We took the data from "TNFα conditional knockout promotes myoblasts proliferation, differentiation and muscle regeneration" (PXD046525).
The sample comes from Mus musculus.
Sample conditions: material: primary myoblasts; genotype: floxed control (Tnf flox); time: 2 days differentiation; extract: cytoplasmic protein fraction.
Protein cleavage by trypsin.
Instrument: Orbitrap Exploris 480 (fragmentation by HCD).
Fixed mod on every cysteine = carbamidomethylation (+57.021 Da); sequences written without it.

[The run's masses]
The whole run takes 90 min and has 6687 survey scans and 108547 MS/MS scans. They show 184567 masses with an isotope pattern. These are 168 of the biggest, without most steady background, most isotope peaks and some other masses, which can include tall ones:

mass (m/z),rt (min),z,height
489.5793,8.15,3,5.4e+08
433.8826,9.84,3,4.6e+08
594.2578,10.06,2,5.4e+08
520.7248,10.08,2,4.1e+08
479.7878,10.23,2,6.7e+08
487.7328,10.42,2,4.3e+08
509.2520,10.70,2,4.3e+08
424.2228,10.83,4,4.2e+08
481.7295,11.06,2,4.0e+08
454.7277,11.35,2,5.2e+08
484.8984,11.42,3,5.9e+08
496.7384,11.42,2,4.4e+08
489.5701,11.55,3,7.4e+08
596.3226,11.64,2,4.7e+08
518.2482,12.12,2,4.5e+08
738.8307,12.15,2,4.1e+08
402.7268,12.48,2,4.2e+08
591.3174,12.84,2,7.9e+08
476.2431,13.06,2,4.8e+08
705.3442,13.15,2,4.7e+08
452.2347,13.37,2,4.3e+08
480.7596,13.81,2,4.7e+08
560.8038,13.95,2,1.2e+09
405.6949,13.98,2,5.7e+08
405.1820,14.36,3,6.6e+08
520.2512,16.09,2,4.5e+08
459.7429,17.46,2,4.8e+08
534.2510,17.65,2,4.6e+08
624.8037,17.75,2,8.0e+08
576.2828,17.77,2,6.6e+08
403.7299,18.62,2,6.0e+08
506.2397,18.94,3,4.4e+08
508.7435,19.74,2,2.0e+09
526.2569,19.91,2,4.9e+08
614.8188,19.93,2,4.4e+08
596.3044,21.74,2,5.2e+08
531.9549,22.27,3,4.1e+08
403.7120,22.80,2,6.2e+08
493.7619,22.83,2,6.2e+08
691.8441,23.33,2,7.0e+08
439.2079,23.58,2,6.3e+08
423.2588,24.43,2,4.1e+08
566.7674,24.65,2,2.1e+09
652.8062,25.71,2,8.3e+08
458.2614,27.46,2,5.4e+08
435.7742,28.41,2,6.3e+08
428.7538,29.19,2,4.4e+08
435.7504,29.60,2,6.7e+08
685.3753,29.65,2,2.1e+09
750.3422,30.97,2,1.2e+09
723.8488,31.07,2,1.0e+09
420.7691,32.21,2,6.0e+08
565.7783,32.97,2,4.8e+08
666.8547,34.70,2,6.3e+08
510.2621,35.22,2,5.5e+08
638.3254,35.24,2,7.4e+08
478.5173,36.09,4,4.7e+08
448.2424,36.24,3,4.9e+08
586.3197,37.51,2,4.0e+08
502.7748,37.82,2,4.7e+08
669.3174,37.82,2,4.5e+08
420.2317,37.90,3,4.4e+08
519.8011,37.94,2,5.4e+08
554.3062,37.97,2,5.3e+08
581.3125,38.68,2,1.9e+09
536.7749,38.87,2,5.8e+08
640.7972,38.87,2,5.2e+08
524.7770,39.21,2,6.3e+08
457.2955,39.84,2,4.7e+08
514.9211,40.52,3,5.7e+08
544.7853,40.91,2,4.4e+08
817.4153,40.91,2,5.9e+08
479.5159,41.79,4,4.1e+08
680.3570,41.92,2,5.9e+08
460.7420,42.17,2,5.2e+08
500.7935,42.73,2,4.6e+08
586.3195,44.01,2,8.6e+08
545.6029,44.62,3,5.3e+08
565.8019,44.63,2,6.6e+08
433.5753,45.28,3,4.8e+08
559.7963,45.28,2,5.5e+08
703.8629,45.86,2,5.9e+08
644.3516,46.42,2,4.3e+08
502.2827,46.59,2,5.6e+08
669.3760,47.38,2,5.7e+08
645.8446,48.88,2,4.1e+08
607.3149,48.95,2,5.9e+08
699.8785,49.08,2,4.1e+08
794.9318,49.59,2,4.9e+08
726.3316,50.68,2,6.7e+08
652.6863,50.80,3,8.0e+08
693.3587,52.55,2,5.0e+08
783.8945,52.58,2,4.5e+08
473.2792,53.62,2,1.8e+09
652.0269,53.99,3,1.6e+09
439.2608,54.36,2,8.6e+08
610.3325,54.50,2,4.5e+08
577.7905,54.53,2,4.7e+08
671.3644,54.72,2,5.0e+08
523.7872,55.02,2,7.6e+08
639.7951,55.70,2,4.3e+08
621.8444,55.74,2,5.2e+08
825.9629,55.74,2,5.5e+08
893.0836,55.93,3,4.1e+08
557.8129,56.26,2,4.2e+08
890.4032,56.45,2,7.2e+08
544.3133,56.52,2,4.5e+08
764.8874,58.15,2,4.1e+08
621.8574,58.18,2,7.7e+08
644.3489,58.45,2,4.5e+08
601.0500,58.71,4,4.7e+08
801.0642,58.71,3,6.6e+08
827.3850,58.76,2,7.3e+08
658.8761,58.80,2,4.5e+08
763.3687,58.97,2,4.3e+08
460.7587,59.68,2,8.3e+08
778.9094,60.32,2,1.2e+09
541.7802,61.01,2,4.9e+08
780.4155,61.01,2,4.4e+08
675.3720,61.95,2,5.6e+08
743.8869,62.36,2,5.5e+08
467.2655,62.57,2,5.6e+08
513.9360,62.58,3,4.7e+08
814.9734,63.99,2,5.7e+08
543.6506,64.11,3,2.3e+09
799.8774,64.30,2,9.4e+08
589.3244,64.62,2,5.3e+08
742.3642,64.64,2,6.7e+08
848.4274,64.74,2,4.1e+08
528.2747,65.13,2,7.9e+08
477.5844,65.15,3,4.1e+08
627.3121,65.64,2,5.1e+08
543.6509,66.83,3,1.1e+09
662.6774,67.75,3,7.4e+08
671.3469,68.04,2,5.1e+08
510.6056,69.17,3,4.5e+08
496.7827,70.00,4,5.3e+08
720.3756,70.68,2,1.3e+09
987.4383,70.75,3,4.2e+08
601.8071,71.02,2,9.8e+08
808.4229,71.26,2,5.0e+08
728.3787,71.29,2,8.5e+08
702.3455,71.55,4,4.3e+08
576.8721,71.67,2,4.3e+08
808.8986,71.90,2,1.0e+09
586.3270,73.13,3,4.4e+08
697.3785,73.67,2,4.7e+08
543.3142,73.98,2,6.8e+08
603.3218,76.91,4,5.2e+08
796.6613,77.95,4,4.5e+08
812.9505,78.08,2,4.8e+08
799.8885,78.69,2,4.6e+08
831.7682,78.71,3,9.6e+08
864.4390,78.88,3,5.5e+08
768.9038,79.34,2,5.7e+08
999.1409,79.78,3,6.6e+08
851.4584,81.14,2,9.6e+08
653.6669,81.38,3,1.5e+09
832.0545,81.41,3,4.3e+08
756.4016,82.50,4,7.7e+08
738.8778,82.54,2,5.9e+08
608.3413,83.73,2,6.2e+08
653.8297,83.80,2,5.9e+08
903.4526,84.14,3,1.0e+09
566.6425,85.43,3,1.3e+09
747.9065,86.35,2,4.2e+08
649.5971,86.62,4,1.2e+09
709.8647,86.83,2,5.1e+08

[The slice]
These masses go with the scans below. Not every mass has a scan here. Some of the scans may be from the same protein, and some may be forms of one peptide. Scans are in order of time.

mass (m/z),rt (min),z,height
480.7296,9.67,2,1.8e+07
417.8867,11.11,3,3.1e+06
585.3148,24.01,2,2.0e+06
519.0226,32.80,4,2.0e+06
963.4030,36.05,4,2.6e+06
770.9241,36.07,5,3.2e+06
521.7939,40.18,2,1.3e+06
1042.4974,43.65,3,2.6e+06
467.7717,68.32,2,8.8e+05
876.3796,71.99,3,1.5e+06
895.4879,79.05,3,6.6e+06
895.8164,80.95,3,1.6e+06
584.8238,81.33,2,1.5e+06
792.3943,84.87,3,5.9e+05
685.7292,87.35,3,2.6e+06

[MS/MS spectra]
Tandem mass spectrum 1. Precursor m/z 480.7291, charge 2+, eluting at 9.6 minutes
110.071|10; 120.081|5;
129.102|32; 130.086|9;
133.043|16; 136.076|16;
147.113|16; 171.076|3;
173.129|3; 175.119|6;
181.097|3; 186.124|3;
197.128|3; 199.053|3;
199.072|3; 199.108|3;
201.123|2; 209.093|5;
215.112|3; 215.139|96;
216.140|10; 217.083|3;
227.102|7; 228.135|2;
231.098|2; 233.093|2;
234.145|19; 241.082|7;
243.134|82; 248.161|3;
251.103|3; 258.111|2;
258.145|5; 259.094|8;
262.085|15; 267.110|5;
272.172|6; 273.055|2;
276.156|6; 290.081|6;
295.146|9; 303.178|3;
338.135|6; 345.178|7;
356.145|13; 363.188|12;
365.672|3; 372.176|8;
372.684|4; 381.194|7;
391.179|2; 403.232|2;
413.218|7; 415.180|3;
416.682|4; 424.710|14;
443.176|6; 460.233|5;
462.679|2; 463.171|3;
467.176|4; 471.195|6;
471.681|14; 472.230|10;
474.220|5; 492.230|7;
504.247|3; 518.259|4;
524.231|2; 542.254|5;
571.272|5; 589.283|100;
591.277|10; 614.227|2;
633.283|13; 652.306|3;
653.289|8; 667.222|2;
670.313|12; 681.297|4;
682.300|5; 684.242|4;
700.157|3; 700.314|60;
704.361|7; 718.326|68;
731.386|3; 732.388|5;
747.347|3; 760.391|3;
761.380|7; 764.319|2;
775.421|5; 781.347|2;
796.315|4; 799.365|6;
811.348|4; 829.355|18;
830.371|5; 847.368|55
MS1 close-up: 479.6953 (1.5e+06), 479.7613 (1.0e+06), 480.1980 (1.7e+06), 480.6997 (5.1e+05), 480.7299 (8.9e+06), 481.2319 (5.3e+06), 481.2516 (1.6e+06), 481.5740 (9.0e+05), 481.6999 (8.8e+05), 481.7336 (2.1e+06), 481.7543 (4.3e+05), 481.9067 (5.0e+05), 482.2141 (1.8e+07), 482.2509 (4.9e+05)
Call: LEEPEESK, confident, 99%
Fragment assignments: 129.102: y1-H2O+; 130.086: y1-NH3+; 147.113: y1+; 199.072: ES-H2O internal; 199.108: EP-CO internal; 209.093: EP-H2O internal; 215.139: a2+; 217.083: ES internal; 227.102: EP internal; 231.098: EE-CO internal; 234.145: y2+; 241.082: EE-H2O internal; 243.134: b2+; 259.094: EE internal; 295.146: y5++; 338.135: EEP-H2O internal; 345.178: y3-H2O+; 356.145: EEP internal; 363.188: y3+; 372.176: b3+; 415.180: y7-H2O++; 443.176: PEES internal; 474.220: y4-H2O+; 492.230: y4+; 571.272: y5-H2O+; 589.283: y5+; 700.314: y6-H2O+; 718.326: y6+; 829.355: y7-H2O+; 847.368: y7+

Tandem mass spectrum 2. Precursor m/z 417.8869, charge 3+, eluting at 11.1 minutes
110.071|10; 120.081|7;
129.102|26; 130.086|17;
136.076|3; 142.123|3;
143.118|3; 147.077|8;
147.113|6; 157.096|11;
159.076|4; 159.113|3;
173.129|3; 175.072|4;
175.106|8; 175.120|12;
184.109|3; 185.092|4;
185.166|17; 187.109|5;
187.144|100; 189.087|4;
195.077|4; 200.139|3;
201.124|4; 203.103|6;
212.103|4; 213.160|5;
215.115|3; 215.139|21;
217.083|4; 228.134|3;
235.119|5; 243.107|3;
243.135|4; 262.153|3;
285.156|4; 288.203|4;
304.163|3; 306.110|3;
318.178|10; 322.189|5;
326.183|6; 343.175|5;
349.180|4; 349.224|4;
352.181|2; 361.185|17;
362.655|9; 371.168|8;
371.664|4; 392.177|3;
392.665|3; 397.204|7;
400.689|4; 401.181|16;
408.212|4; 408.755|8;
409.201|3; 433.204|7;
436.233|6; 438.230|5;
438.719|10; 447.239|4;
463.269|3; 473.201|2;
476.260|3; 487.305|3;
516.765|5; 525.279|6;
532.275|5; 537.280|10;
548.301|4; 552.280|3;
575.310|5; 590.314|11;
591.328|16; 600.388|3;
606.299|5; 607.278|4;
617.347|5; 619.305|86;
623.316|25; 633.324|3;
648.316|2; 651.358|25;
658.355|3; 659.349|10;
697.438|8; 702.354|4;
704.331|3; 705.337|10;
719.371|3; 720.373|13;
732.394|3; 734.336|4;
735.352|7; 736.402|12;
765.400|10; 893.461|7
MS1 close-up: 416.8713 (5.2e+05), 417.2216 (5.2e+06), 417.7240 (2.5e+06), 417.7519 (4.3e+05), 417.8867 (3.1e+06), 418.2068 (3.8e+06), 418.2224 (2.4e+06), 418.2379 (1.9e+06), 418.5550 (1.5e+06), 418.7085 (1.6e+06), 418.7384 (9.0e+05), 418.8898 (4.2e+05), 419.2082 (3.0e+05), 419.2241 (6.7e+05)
Call: TTGVQNPHIER, confident, 99%
Fragment assignments: 110.071: H immonium; 175.106: a2+; 175.120: y1+; 185.092: b2-H2O+; 203.103: b2+; 304.163: y2+; 326.183: y5++; 409.201: b8-H2O++; 438.230: y7-H2O++; 438.719: y7-NH3++; 447.239: y7++; 516.765: y9-NH3++; 525.279: y9++; 537.280: y4-NH3+; 651.358: y5+; 765.400: y6+; 893.461: y7+

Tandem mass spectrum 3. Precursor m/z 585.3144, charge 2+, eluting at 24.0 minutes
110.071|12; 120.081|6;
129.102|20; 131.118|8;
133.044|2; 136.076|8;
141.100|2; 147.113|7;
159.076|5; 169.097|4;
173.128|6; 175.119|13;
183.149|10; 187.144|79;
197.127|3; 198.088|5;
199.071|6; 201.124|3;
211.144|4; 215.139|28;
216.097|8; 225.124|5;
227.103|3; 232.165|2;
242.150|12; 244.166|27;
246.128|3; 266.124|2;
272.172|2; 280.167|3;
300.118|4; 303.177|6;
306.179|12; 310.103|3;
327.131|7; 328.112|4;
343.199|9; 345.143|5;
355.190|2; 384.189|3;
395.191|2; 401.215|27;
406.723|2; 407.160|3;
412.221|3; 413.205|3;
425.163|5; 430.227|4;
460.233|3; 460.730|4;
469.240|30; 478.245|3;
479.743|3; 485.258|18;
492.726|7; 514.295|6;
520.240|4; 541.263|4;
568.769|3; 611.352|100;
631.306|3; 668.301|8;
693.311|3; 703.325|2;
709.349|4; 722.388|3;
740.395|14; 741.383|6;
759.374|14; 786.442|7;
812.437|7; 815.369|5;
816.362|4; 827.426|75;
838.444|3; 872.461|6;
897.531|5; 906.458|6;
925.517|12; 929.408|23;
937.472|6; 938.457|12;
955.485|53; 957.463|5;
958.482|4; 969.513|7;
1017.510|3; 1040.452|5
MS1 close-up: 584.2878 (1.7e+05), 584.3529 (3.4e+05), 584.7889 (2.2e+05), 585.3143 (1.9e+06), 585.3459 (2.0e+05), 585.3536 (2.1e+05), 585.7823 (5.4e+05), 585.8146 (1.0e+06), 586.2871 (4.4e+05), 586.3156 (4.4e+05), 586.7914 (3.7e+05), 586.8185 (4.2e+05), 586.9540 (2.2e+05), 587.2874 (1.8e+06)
Call: TLQSEPLPER, confident, 99%
Fragment assignments: 175.119: y1+; 183.149: PL-CO internal; 187.144: a2+; 197.127: b2-H2O+; 198.088: QS-H2O internal; 211.144: PL internal; 215.139: b2+; 216.097: QS internal; 227.103: EP internal; 242.150: LQ internal; 306.179: y5++; 327.131: QSE-H2O internal; 343.199: b3+; 345.143: QSE internal; 384.189: y3-NH3+; 401.215: y3+; 412.221: b4-H2O+; 413.205: b4-NH3+; 430.227: b4+; 469.240: y8-H2O++; 478.245: y8++; 514.295: y4+; 541.263: b5-H2O+; 611.352: y5+; 722.388: y6-H2O+; 740.395: y6+; 827.426: y7+; 937.472: y8-H2O+; 938.457: y8-NH3+; 955.485: y8+

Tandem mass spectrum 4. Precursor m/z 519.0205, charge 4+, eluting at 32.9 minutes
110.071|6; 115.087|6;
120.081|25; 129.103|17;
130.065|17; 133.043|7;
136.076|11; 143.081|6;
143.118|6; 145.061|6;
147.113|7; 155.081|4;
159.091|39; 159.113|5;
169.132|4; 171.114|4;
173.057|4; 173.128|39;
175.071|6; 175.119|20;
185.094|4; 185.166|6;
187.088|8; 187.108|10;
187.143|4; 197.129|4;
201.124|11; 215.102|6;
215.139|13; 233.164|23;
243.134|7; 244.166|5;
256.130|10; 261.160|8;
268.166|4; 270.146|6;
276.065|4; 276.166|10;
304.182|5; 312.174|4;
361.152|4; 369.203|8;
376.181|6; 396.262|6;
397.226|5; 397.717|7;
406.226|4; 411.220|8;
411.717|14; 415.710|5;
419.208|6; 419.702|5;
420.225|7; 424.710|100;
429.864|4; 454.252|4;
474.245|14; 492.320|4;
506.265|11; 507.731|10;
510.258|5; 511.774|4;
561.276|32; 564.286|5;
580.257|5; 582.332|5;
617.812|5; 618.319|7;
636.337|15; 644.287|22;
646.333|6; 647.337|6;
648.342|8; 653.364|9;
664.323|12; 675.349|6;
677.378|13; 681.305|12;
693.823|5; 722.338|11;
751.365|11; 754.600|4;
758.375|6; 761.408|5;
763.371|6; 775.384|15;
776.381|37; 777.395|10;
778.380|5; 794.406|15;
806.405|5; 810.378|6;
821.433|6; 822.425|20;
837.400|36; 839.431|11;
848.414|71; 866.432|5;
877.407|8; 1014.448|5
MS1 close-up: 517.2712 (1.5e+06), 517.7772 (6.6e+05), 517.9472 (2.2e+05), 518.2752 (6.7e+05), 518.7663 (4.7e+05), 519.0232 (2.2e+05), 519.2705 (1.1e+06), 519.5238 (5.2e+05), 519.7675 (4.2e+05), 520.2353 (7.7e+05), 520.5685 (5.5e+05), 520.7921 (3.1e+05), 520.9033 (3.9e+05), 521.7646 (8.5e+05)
Call: QEKPVAWLSSVPSSAHGHR, confident, 99%
Fragment assignments: 110.071: H immonium; 143.118: VA-CO internal; 159.091: W immonium; 159.113: SV-CO internal; 169.132: PV-CO internal; 171.114: VA internal; 173.128: LS-CO internal; 175.071: SS internal; 175.119: y1+; 185.094: b3-NH3++; 187.108: SV internal; 197.129: PV internal; 201.124: LS internal; 268.166: PVA internal; 312.174: y2+; 369.203: y3+; 376.181: y7++; 396.262: KPVA internal; 411.220: b7-H2O++; 411.717: b7-NH3++; 415.710: y8-H2O++; 420.225: b7++; 424.710: y8++; 474.245: y9++; 506.265: y4+; 511.774: b9-NH3++; 561.276: y11++; 582.332: b5+; 617.812: y12++; 618.319: y12++ M+1; 636.337: b6-NH3+; 653.364: b6+; 664.323: y6+; 751.365: y7+; 821.433: b7-H2O+; 822.425: b7-NH3+; 839.431: b7+; 848.414: y8+

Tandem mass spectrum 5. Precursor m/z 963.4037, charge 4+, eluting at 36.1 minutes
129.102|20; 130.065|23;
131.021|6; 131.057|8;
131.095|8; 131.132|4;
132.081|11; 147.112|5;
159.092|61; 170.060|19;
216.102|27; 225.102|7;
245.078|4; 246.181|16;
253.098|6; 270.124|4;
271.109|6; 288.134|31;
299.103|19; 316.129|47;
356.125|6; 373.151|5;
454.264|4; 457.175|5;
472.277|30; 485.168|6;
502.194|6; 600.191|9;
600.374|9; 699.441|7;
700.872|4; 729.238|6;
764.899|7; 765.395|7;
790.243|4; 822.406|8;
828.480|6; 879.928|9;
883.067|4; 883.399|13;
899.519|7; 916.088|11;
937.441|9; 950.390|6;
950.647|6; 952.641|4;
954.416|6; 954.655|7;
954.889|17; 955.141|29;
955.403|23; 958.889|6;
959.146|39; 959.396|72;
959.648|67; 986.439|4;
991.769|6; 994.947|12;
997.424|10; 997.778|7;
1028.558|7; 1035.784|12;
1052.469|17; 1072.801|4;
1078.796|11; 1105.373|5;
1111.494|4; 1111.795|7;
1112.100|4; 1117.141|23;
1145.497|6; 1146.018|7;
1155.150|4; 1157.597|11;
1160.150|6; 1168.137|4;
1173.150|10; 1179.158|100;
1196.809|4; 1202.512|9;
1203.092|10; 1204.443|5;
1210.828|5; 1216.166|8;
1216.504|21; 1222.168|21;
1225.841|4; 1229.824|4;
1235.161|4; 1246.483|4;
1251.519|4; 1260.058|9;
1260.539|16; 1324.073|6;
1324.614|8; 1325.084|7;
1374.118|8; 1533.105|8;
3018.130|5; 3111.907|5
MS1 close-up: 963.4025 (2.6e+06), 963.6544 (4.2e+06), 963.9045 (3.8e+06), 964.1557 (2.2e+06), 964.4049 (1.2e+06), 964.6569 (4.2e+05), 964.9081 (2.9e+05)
Call: WEGEDEDEDVKDNWDDDDDENKEEAEVKPEVK, confident, 99%
Fragment assignments: 129.102: y1-H2O+; 147.112: y1+; 159.092: W immonium; 245.078: ED internal; 246.181: y2+; 288.134: a2+; 316.129: b2+; 373.151: b3+; 454.264: y4-H2O+; 472.277: y4+; 502.194: b4+; 600.374: y5+; 699.441: y6+; 764.899: y13++; 765.395: y13++ M+1; 822.406: y14++; 828.480: y7+; 879.928: y15++; 883.067: y22+++; 899.519: y8+; 916.088: y23+++; 937.441: y16++; 954.416: y24+++; 958.889: precursor-H2O++++; 959.146: precursor-NH3++++; 959.396: precursor-NH3++++ M+1; 959.648: precursor-NH3++++ M+2; 986.439: y17-NH3++; 994.947: y17++; 997.424: y25+++; 1028.558: y9+; 1035.784: y26+++; 1052.469: y18++; 1078.796: y27+++; 1105.373: b9+; 1117.141: y28+++; 1145.497: y19++; 1157.597: y10+; 1160.150: y29+++; 1179.158: y30+++; 1202.512: y20++; 1204.443: b10+; 1222.168: y31+++; 1251.519: y21-NH3++; 1260.058: y21++; 1324.073: y22++

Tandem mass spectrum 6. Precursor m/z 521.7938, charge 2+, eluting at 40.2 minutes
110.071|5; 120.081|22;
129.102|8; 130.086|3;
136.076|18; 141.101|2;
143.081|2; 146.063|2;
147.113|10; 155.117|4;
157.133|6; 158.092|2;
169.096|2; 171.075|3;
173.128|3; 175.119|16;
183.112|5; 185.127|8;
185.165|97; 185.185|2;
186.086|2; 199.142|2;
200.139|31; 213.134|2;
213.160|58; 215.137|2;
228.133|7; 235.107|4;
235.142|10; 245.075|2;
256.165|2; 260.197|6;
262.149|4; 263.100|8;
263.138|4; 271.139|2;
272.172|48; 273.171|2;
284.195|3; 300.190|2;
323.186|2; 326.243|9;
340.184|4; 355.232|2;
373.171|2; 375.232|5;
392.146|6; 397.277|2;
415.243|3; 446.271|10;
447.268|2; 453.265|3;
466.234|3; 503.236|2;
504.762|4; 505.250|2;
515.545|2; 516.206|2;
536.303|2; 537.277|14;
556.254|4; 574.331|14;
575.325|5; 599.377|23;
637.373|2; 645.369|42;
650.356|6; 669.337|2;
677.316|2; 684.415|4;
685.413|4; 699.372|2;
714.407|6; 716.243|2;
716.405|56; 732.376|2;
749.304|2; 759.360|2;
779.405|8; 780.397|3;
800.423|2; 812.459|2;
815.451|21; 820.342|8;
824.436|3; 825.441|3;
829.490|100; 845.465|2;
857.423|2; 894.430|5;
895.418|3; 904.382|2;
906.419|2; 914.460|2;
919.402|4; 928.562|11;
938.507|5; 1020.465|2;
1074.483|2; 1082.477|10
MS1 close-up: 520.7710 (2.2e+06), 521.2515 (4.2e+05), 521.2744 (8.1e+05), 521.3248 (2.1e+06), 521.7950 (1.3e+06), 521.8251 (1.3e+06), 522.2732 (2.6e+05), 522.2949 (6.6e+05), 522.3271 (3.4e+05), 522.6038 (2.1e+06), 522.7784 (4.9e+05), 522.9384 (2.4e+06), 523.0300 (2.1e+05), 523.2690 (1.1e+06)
Call: NLTDPELIK, fairly confident, 90%
Fragment assignments: 129.102: y1-H2O+; 130.086: y1-NH3+; 147.113: y1+; 200.139: a2+; 228.133: b2+; 260.197: y2+; 300.190: y5++; 599.377: y5+; 714.407: y6+; 815.451: y7+
Further peaks fit a co-eluting peptide: IVLAAQAISR/2 at m/z 521.32, with 175.119: y1+; 213.160: b2+; 262.149: y2+; 326.243: b3+; 446.271: y4+; 574.331: y5+; 645.369: y6+; 716.405: y7+; 829.490: y8+; 928.562: y9+

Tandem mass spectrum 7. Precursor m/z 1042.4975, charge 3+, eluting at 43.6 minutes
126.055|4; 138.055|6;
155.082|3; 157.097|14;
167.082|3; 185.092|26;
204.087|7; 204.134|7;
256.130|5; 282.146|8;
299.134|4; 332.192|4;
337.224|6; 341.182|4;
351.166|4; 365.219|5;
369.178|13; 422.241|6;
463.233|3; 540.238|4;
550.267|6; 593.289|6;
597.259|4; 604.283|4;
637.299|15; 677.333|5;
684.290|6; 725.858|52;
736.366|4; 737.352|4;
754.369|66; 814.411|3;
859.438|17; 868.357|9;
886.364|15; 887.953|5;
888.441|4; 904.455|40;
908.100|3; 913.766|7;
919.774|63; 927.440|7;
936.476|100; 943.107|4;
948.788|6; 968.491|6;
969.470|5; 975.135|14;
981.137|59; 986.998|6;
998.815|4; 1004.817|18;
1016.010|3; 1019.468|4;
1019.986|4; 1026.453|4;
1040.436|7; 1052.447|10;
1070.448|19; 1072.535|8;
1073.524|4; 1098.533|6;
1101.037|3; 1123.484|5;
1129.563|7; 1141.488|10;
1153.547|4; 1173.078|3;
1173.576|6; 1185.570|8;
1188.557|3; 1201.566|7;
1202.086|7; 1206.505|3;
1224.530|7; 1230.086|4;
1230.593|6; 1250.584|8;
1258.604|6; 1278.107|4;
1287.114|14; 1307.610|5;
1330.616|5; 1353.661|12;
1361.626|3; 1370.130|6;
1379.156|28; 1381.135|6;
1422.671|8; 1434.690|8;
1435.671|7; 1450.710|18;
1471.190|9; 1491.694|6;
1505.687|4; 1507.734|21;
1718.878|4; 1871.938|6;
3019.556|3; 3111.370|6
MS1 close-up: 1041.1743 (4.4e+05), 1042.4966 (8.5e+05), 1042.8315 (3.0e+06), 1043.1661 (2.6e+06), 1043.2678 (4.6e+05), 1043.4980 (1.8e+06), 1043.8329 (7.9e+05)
Call: (ac)-AAPSPSGGGGSGGGGGTPGPIGPPASGHPAVSSMQGK, confident, 99%
Fragment assignments: 155.082: PG internal; 157.097: a2+; 167.082: b2-H2O+; 185.092: b2+; 204.134: y2+; 256.130: APS internal; 282.146: b3+; 299.134: PSGG internal; 332.192: y3+; 341.182: a4+; 351.166: b4-H2O+; 365.219: PGPI internal; 369.178: b4+; 422.241: PGPIG internal; 463.233: y4+; 550.267: y5+; 593.289: y12++; 637.299: y6+; 677.333: y14++; 725.858: y15++; 736.366: y7+; 754.369: y16++; 859.438: y18++; 887.953: y19++; 904.455: y9+; 936.476: y20++; 948.788: y34+++; 981.137: y35+++; 986.998: y21++; 1004.817: y36+++; 1072.535: y24++; 1098.533: y11+; 1101.037: y25++; 1129.563: y26++; 1173.078: y27++; 1173.576: y27++ M+1; 1185.570: y12+; 1201.566: y28++; 1230.086: y29++; 1230.593: y29++ M+1; 1258.604: y30++; 1278.107: y31-H2O++; 1287.114: y31++; 1330.616: y32++; 1353.661: y14+; 1379.156: y33++; 1422.671: y34++; 1450.710: y15+; 1471.190: y35++; 1507.734: y16+; 1871.938: y20+

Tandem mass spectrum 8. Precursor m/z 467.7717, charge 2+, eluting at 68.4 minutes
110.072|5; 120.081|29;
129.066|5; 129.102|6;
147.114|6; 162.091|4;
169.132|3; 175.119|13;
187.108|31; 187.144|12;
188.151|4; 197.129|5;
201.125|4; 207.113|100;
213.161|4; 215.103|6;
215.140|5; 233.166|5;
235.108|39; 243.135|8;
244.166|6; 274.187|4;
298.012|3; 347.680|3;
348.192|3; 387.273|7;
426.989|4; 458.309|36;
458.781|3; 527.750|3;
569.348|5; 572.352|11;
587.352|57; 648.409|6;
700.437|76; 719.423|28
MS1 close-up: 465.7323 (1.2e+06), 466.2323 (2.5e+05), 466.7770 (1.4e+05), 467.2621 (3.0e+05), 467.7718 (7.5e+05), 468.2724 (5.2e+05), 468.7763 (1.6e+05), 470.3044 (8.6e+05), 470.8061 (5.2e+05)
Call: SFLEALVR, confident, 99%
Fragment assignments: 120.081: F immonium; 175.119: y1+; 207.113: a2+; 213.161: LV internal; 215.140: LE-CO internal; 235.108: b2+; 243.135: LE internal; 274.187: y2+; 348.192: b3+; 387.273: y3+; 458.309: y4+; 587.352: y5+; 700.437: y6+

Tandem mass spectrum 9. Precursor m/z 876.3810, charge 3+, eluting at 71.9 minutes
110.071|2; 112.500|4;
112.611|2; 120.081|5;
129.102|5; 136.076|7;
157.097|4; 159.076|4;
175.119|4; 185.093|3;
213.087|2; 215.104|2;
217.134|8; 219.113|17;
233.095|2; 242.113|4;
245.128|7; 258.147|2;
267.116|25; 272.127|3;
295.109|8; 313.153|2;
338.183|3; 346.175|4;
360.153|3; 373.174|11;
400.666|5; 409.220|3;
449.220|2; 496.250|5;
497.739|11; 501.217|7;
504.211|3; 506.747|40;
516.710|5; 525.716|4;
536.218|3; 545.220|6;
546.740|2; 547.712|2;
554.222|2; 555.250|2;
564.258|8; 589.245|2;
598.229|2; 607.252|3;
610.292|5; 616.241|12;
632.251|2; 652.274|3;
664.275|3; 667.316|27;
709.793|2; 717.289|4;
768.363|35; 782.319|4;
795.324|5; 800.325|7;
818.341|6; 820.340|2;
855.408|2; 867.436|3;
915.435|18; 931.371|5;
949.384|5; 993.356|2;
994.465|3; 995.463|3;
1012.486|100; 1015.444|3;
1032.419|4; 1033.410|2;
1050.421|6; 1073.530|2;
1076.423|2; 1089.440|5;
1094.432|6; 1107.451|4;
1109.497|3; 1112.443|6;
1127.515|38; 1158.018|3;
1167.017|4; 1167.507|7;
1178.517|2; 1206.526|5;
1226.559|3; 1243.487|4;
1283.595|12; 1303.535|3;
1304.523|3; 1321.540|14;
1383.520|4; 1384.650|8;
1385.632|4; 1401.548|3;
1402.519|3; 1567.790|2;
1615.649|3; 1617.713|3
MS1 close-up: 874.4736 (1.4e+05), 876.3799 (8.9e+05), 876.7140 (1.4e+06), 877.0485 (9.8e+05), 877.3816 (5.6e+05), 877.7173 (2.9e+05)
Call: YMPGSAGMDTTMTGVDPFTGNSAYR, confident, 99%
Fragment assignments: 120.081: F immonium; 129.102: GV-CO internal; 136.076: Y immonium; 157.097: GV internal; 159.076: SA internal; 175.119: y1+; 185.093: DP-CO internal; 213.087: DP internal; 215.104: VD internal; 217.134: PF-CO internal; 233.095: TM internal; 242.113: PGS internal; 245.128: PF internal; 258.147: TGV internal; 267.116: a2+; 272.127: GVD internal; 295.109: b2+; 313.153: PGSA internal; 338.183: y2+; 346.175: PFT internal; 360.153: DPF internal; 373.174: TGVD internal; 409.220: y3+; 449.220: y8-H2O++; 496.250: y4+; 497.739: y9-H2O++; 501.217: PGSAGM internal; 506.747: y9++; 536.218: b5+; 555.250: y10-H2O++; 564.258: y10++; 589.245: b6-H2O+; 607.252: b6+; 610.292: y5+; 664.275: b7+; 667.316: y6+; 768.363: y7+; 795.324: b8+; 915.435: y8+; 994.465: y9-H2O+; 995.463: y9-NH3+; 1012.486: y9+; 1094.432: b11-H2O+; 1109.497: y10-H2O+; 1112.443: b11+; 1127.515: y10+; 1158.018: y23-H2O++; 1167.017: y23++; 1243.487: b12+; 1283.595: y12+; 1383.520: b14-H2O+; 1384.650: y13+; 1401.548: b14+; 1615.649: b16+

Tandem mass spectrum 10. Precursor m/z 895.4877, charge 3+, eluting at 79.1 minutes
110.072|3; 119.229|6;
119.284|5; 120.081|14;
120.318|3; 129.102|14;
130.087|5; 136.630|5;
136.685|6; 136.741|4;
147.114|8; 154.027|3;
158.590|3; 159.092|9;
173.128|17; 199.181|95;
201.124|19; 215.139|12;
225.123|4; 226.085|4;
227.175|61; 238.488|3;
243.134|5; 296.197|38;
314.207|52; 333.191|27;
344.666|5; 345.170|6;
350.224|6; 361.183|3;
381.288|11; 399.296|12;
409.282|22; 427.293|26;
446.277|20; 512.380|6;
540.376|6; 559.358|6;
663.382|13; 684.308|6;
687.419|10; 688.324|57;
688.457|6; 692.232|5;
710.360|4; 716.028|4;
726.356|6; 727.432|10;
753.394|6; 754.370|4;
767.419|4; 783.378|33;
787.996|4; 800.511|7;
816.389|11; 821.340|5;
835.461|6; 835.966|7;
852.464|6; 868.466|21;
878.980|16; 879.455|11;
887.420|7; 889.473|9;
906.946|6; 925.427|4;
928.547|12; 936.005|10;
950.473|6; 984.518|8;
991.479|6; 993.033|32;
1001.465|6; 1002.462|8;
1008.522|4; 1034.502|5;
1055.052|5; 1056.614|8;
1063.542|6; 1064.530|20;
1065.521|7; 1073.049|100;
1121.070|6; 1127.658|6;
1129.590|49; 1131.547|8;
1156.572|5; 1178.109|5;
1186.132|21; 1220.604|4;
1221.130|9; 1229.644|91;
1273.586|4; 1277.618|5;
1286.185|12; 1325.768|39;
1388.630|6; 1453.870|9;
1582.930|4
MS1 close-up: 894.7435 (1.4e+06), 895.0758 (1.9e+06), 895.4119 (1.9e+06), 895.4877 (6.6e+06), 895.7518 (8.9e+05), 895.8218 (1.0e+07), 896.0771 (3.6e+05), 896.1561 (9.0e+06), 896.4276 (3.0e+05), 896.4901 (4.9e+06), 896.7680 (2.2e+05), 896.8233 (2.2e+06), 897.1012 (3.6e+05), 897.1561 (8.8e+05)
Call: ILSLICNNSSEKPTAQQLQILWK, confident, 99%
Fragment assignments: 129.102: y1-H2O+; 130.087: y1-NH3+; 147.114: y1+; 159.092: W immonium; 173.128: LS-CO internal; 199.181: a2+; 201.124: LS internal; 227.175: b2+; 296.197: b3-H2O+; 314.207: b3+; 333.191: y2+; 399.296: a4+; 409.282: b4-H2O+; 427.293: b4+; 446.277: y3+; 512.380: a5+; 540.376: b5+; 559.358: y4+; 663.382: y11++; 687.419: y5+; 727.432: y12++; 800.511: y6+; 835.461: y14++; 835.966: y14++ M+1; 878.980: y15++; 889.473: precursor-H2O+++; 928.547: y7+; 936.005: y16++; 984.518: y17-NH3++; 993.033: y17++; 1055.052: b19-NH3++; 1056.614: y8+; 1063.542: b19++; 1064.530: y18-NH3++; 1073.049: y18++; 1121.070: y19-NH3++; 1127.658: y9+; 1129.590: y19++; 1186.132: y20++; 1221.130: y21-NH3++; 1229.644: y21++; 1286.185: y22++; 1325.768: y11+; 1453.870: y12+
Further peaks fit a co-eluting peptide: EIENYPHFFLDFENAQPTEGER/3 at m/z 894.74, with 243.134: b2+; 361.183: y3+; 688.324: y6+; 816.389: y7+; 887.420: y8+; 1001.465: y9+

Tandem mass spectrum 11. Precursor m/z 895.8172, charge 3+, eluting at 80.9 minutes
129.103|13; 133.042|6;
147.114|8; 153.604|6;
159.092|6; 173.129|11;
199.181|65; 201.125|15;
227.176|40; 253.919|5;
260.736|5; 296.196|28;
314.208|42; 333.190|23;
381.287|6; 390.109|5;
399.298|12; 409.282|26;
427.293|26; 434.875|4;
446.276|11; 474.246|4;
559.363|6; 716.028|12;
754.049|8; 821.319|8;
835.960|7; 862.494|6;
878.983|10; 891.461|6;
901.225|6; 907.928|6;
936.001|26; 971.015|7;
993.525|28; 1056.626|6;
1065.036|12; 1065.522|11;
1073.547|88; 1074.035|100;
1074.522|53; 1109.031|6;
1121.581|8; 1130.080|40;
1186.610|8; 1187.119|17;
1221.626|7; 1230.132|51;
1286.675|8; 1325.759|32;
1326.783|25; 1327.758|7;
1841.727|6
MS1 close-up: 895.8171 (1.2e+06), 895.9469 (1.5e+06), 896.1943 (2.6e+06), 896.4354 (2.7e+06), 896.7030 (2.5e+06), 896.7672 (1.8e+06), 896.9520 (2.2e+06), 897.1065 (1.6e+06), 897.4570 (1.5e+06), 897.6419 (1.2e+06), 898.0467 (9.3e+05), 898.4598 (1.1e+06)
Compared with scan 10, this peptide measures about 0.99 Da heavier. The peaks in common include scan 10's y1+, y2+, y3+, y4+, y8+, y11+, y15++ and y16++. Shifted by that mass, divided by the ion's charge: that scan's y17++ to 993.525, y18++ to 1073.547, y19++ to 1130.080, y20++ to 1186.610, y21++ to 1230.132.
Call: ILSLICN(deam)NSSEKPTAQQLQILWK, fairly confident, 90%; alternatively ILSLICNN(deam)SSEKPTAQQLQILWK, doubtful, 10%
The peaks do not settle the modification site.
Fragment assignments (best match): 129.103: y1-H2O+; 133.042: C(cam) immonium; 147.114: y1+; 159.092: W immonium; 173.129: LS-CO internal; 199.181: a2+; 201.125: LS internal; 227.176: b2+; 296.196: b3-H2O+; 314.208: b3+; 333.190: y2+; 390.109: CN(deam)N internal; 399.298: a4+; 409.282: b4-H2O+; 427.293: b4+; 446.276: y3+; 559.363: y4+; 878.983: y15++; 936.001: y16++; 993.525: y17++; 1056.626: y8+; 1065.036: y18-NH3++; 1073.547: y18++; 1121.581: y19-NH3++; 1130.080: y19++; 1186.610: y20++; 1187.119: y20++ M+1; 1221.626: y21-NH3++; 1230.132: y21++; 1286.675: y22++; 1325.759: y11+

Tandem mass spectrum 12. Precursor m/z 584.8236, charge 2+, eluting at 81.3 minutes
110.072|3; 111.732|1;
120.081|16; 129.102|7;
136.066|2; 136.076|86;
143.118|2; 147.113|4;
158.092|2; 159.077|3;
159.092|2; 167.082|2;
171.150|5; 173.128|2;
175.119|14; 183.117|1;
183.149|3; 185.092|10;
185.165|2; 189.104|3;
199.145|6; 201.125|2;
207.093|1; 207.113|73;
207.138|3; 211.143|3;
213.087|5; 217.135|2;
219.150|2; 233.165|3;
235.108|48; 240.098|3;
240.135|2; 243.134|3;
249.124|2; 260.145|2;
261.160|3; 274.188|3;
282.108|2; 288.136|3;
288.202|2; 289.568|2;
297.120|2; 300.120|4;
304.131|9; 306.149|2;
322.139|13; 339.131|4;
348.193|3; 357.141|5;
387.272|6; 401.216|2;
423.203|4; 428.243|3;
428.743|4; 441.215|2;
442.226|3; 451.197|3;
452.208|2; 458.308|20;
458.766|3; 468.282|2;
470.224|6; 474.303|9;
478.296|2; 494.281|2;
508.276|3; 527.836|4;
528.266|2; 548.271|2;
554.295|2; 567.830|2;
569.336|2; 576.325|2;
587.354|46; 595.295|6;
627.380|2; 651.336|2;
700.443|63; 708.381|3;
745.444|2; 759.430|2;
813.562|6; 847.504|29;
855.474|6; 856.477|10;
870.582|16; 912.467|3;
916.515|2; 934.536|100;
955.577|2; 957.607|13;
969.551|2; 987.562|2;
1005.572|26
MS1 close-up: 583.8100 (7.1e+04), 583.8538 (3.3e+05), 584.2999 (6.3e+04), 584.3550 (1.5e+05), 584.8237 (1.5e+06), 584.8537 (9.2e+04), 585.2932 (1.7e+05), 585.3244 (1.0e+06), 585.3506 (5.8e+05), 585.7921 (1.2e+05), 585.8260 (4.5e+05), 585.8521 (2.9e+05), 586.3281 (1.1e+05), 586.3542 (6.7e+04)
Compared with scan 8, this peptide measures about 234.10 Da heavier. Recurring here: that scan's y1+, y2+, y3+, y4+ and y5+. Shifted by that mass: that scan's y6+ to 934.536 (y8+ here).
Call: YASFLEALVR, confident, 99%
Fragment assignments: 120.081: F immonium; 136.076: Y immonium; 158.092: y1-NH3+; 159.077: AS internal; 175.119: y1+; 207.113: a2+; 233.165: FL-CO internal; 235.108: b2+; 243.134: LE internal; 261.160: FL internal; 274.188: y2+; 304.131: b3-H2O+; 322.139: b3+; 348.193: SFL internal; 387.272: y3+; 451.197: b4-H2O+; 458.308: y4+; 458.766: y8-H2O++; 494.281: y9-H2O++; 569.336: y5-H2O+; 587.354: y5+; 847.504: y7+; 934.536: y8+; 987.562: y9-H2O+; 1005.572: y9+

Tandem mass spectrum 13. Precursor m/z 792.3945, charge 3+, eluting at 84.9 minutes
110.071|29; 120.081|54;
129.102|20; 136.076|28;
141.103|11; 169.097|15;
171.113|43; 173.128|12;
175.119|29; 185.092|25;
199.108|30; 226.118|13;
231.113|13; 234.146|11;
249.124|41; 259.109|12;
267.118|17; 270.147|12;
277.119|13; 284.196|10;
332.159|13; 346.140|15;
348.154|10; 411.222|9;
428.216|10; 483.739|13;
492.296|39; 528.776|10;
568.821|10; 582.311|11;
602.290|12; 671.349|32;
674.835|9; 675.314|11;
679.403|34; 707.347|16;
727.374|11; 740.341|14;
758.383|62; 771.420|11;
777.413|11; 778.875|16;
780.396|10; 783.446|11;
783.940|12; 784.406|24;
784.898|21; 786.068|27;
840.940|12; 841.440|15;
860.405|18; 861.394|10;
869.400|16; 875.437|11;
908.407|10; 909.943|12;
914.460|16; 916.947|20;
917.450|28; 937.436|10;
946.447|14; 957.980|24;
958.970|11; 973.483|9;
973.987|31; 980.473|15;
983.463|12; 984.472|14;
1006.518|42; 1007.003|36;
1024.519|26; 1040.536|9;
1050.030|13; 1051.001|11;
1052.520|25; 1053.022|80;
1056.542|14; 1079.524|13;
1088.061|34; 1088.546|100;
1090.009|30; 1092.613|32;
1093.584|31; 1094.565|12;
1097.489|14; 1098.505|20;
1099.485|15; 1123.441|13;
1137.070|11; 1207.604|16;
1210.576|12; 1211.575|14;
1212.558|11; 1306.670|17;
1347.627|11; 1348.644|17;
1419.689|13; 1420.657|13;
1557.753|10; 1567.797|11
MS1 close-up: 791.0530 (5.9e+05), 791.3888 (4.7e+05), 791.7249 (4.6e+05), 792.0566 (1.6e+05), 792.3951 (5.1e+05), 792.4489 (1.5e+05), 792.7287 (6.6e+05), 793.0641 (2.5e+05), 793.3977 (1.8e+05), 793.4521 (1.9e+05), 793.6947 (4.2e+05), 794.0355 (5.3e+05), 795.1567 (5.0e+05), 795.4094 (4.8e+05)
Call: EFSPSFINFVNLCLTKDESK, confident, 99%
Fragment assignments: 120.081: F immonium; 129.102: y1-H2O+; 234.146: y2+; 249.124: a2+; 259.109: b2-H2O+; 277.119: b2+; 332.159: FSP internal; 346.140: b3-H2O+; 671.349: y17+++; 707.347: y6+; 727.374: y12++; 784.406: y13++; 840.940: y14++; 841.440: y14++ M+1; 914.460: y15++; 957.980: y16++; 980.473: y8+; 1006.518: y17++; 1007.003: b17++; 1050.030: y18++; 1207.604: y10+; 1306.670: y11+; 1567.797: y13+

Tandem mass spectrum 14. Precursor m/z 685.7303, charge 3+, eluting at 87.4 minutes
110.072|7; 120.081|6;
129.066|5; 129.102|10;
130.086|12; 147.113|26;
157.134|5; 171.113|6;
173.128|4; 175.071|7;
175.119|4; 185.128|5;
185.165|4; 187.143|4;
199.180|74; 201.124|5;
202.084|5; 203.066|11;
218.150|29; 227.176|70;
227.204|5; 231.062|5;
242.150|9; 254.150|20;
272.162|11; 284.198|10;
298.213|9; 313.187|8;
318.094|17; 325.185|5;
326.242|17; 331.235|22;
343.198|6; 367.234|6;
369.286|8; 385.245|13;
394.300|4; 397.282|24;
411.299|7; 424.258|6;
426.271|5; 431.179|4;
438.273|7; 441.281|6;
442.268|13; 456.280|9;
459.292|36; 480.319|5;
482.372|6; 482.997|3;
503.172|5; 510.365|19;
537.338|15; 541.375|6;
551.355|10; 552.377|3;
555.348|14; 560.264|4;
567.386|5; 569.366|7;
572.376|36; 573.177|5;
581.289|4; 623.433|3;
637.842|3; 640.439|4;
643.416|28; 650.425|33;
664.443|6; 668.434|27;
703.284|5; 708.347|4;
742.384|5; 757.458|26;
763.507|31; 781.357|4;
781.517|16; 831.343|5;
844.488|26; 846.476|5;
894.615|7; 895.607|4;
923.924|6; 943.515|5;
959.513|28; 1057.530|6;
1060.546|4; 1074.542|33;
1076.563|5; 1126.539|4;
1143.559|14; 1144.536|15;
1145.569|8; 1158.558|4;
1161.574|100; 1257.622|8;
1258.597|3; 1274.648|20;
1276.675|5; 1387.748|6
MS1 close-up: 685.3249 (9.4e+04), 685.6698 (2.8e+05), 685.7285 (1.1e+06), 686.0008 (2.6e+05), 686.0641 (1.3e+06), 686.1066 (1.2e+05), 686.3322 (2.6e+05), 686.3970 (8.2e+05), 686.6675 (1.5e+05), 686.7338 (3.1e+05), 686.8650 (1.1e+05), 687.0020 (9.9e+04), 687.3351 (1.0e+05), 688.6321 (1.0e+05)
Call: LLVALGTLISDDSNAIQLAK, confident, 99%
Fragment assignments: 129.102: y1-H2O+; 130.086: y1-NH3+; 147.113: y1+; 157.134: AL-CO internal; 171.113: VA internal; 175.071: SD-CO internal; 185.128: AL internal; 199.180: a2+; 201.124: y2-NH3+; 202.084: SN internal; 203.066: SD internal; 218.150: y2+; 227.176: b2+; 231.062: DD internal; 242.150: IQ internal; 254.150: LGT-H2O internal; 272.162: LGT internal; 284.198: LVA internal; 313.187: AIQ internal; 318.094: SDD internal; 326.242: b3+; 331.235: y3+; 343.198: ALGT internal; 369.286: a4+; 385.245: LGTL internal; 397.282: b4+; 426.271: AIQL internal; 431.179: ISDD internal; 441.281: y4-H2O+; 442.268: y4-NH3+; 459.292: y4+; 482.372: a5+; 510.365: b5+; 555.348: y5-NH3+; 567.386: b6+; 572.376: y5+; 581.289: y11++; 640.439: a7+; 643.416: y6+; 650.425: b7-H2O+; 668.434: b7+; 757.458: y7+; 763.507: b8-H2O+; 781.517: b8+; 844.488: y8+; 959.513: y9+; 1074.542: y10+; 1143.559: y11-H2O+; 1144.536: y11-NH3+; 1161.574: y11+; 1257.622: y12-NH3+; 1274.648: y12+; 1387.748: y13+

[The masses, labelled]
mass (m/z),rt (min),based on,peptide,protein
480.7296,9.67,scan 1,LEEPEESK,Eif3j1 (or a close relative)
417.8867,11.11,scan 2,TTGVQNPHIER,Map2k4
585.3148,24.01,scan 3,TLQSEPLPER,Stau1
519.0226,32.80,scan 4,QEKPVAWLSSVPSSAHGHR,Cd1d1
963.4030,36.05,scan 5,WEGEDEDEDVKDNWDDDDDENKEEAEVKPEVK,Eif3j1 (or a close relative)
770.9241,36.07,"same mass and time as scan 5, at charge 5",WEGEDEDEDVKDNWDDDDDENKEEAEVKPEVK,Eif3j1 (or a close relative)
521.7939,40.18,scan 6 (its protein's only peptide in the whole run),NLTDPELIK,Lyrm1 (rests on one peptide)
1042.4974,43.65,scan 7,(ac)-AAPSPSGGGGSGGGGGTPGPIGPPASGHPAVSSMQGK,Map2k4
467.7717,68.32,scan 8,SFLEALVR,Eif3j1 (or a close relative)
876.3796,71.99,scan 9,YMPGSAGMDTTMTGVDPFTGNSAYR,Plaa
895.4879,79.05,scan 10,ILSLICNNSSEKPTAQQLQILWK,Plaa
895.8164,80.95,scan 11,ILSLICN(deam)NSSEKPTAQQLQILWK (site uncertain),Plaa
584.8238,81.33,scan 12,YASFLEALVR,Eif3j1 (or a close relative)
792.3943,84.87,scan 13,EFSPSFINFVNLCLTKDESK,Map2k4
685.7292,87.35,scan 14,LLVALGTLISDDSNAIQLAK,Plaa

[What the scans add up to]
- Scans 1, 5, 8 and 12: 4 peptides of Eukaryotic translation initiation factor 3 subunit J-A (Eif3j1, Q3UGC7). These scans cover residues 42-73, 102-109 and 179-188 of its 261 residues. Each could also come from a close relative.
- Scans 2, 7 and 13: 3 peptides of Dual specificity mitogen-activated protein kinase kinase 4 (Map2k4, P47809). These scans cover residues 2-38, 63-73 and 333-352 of its 397 residues.
- Scans 9, 10, 11 and 14: 3 peptides of Phospholipase A-2-activating protein (Plaa, P27612). These scans cover residues 500-524, 579-601 and 744-763 of its 794 residues.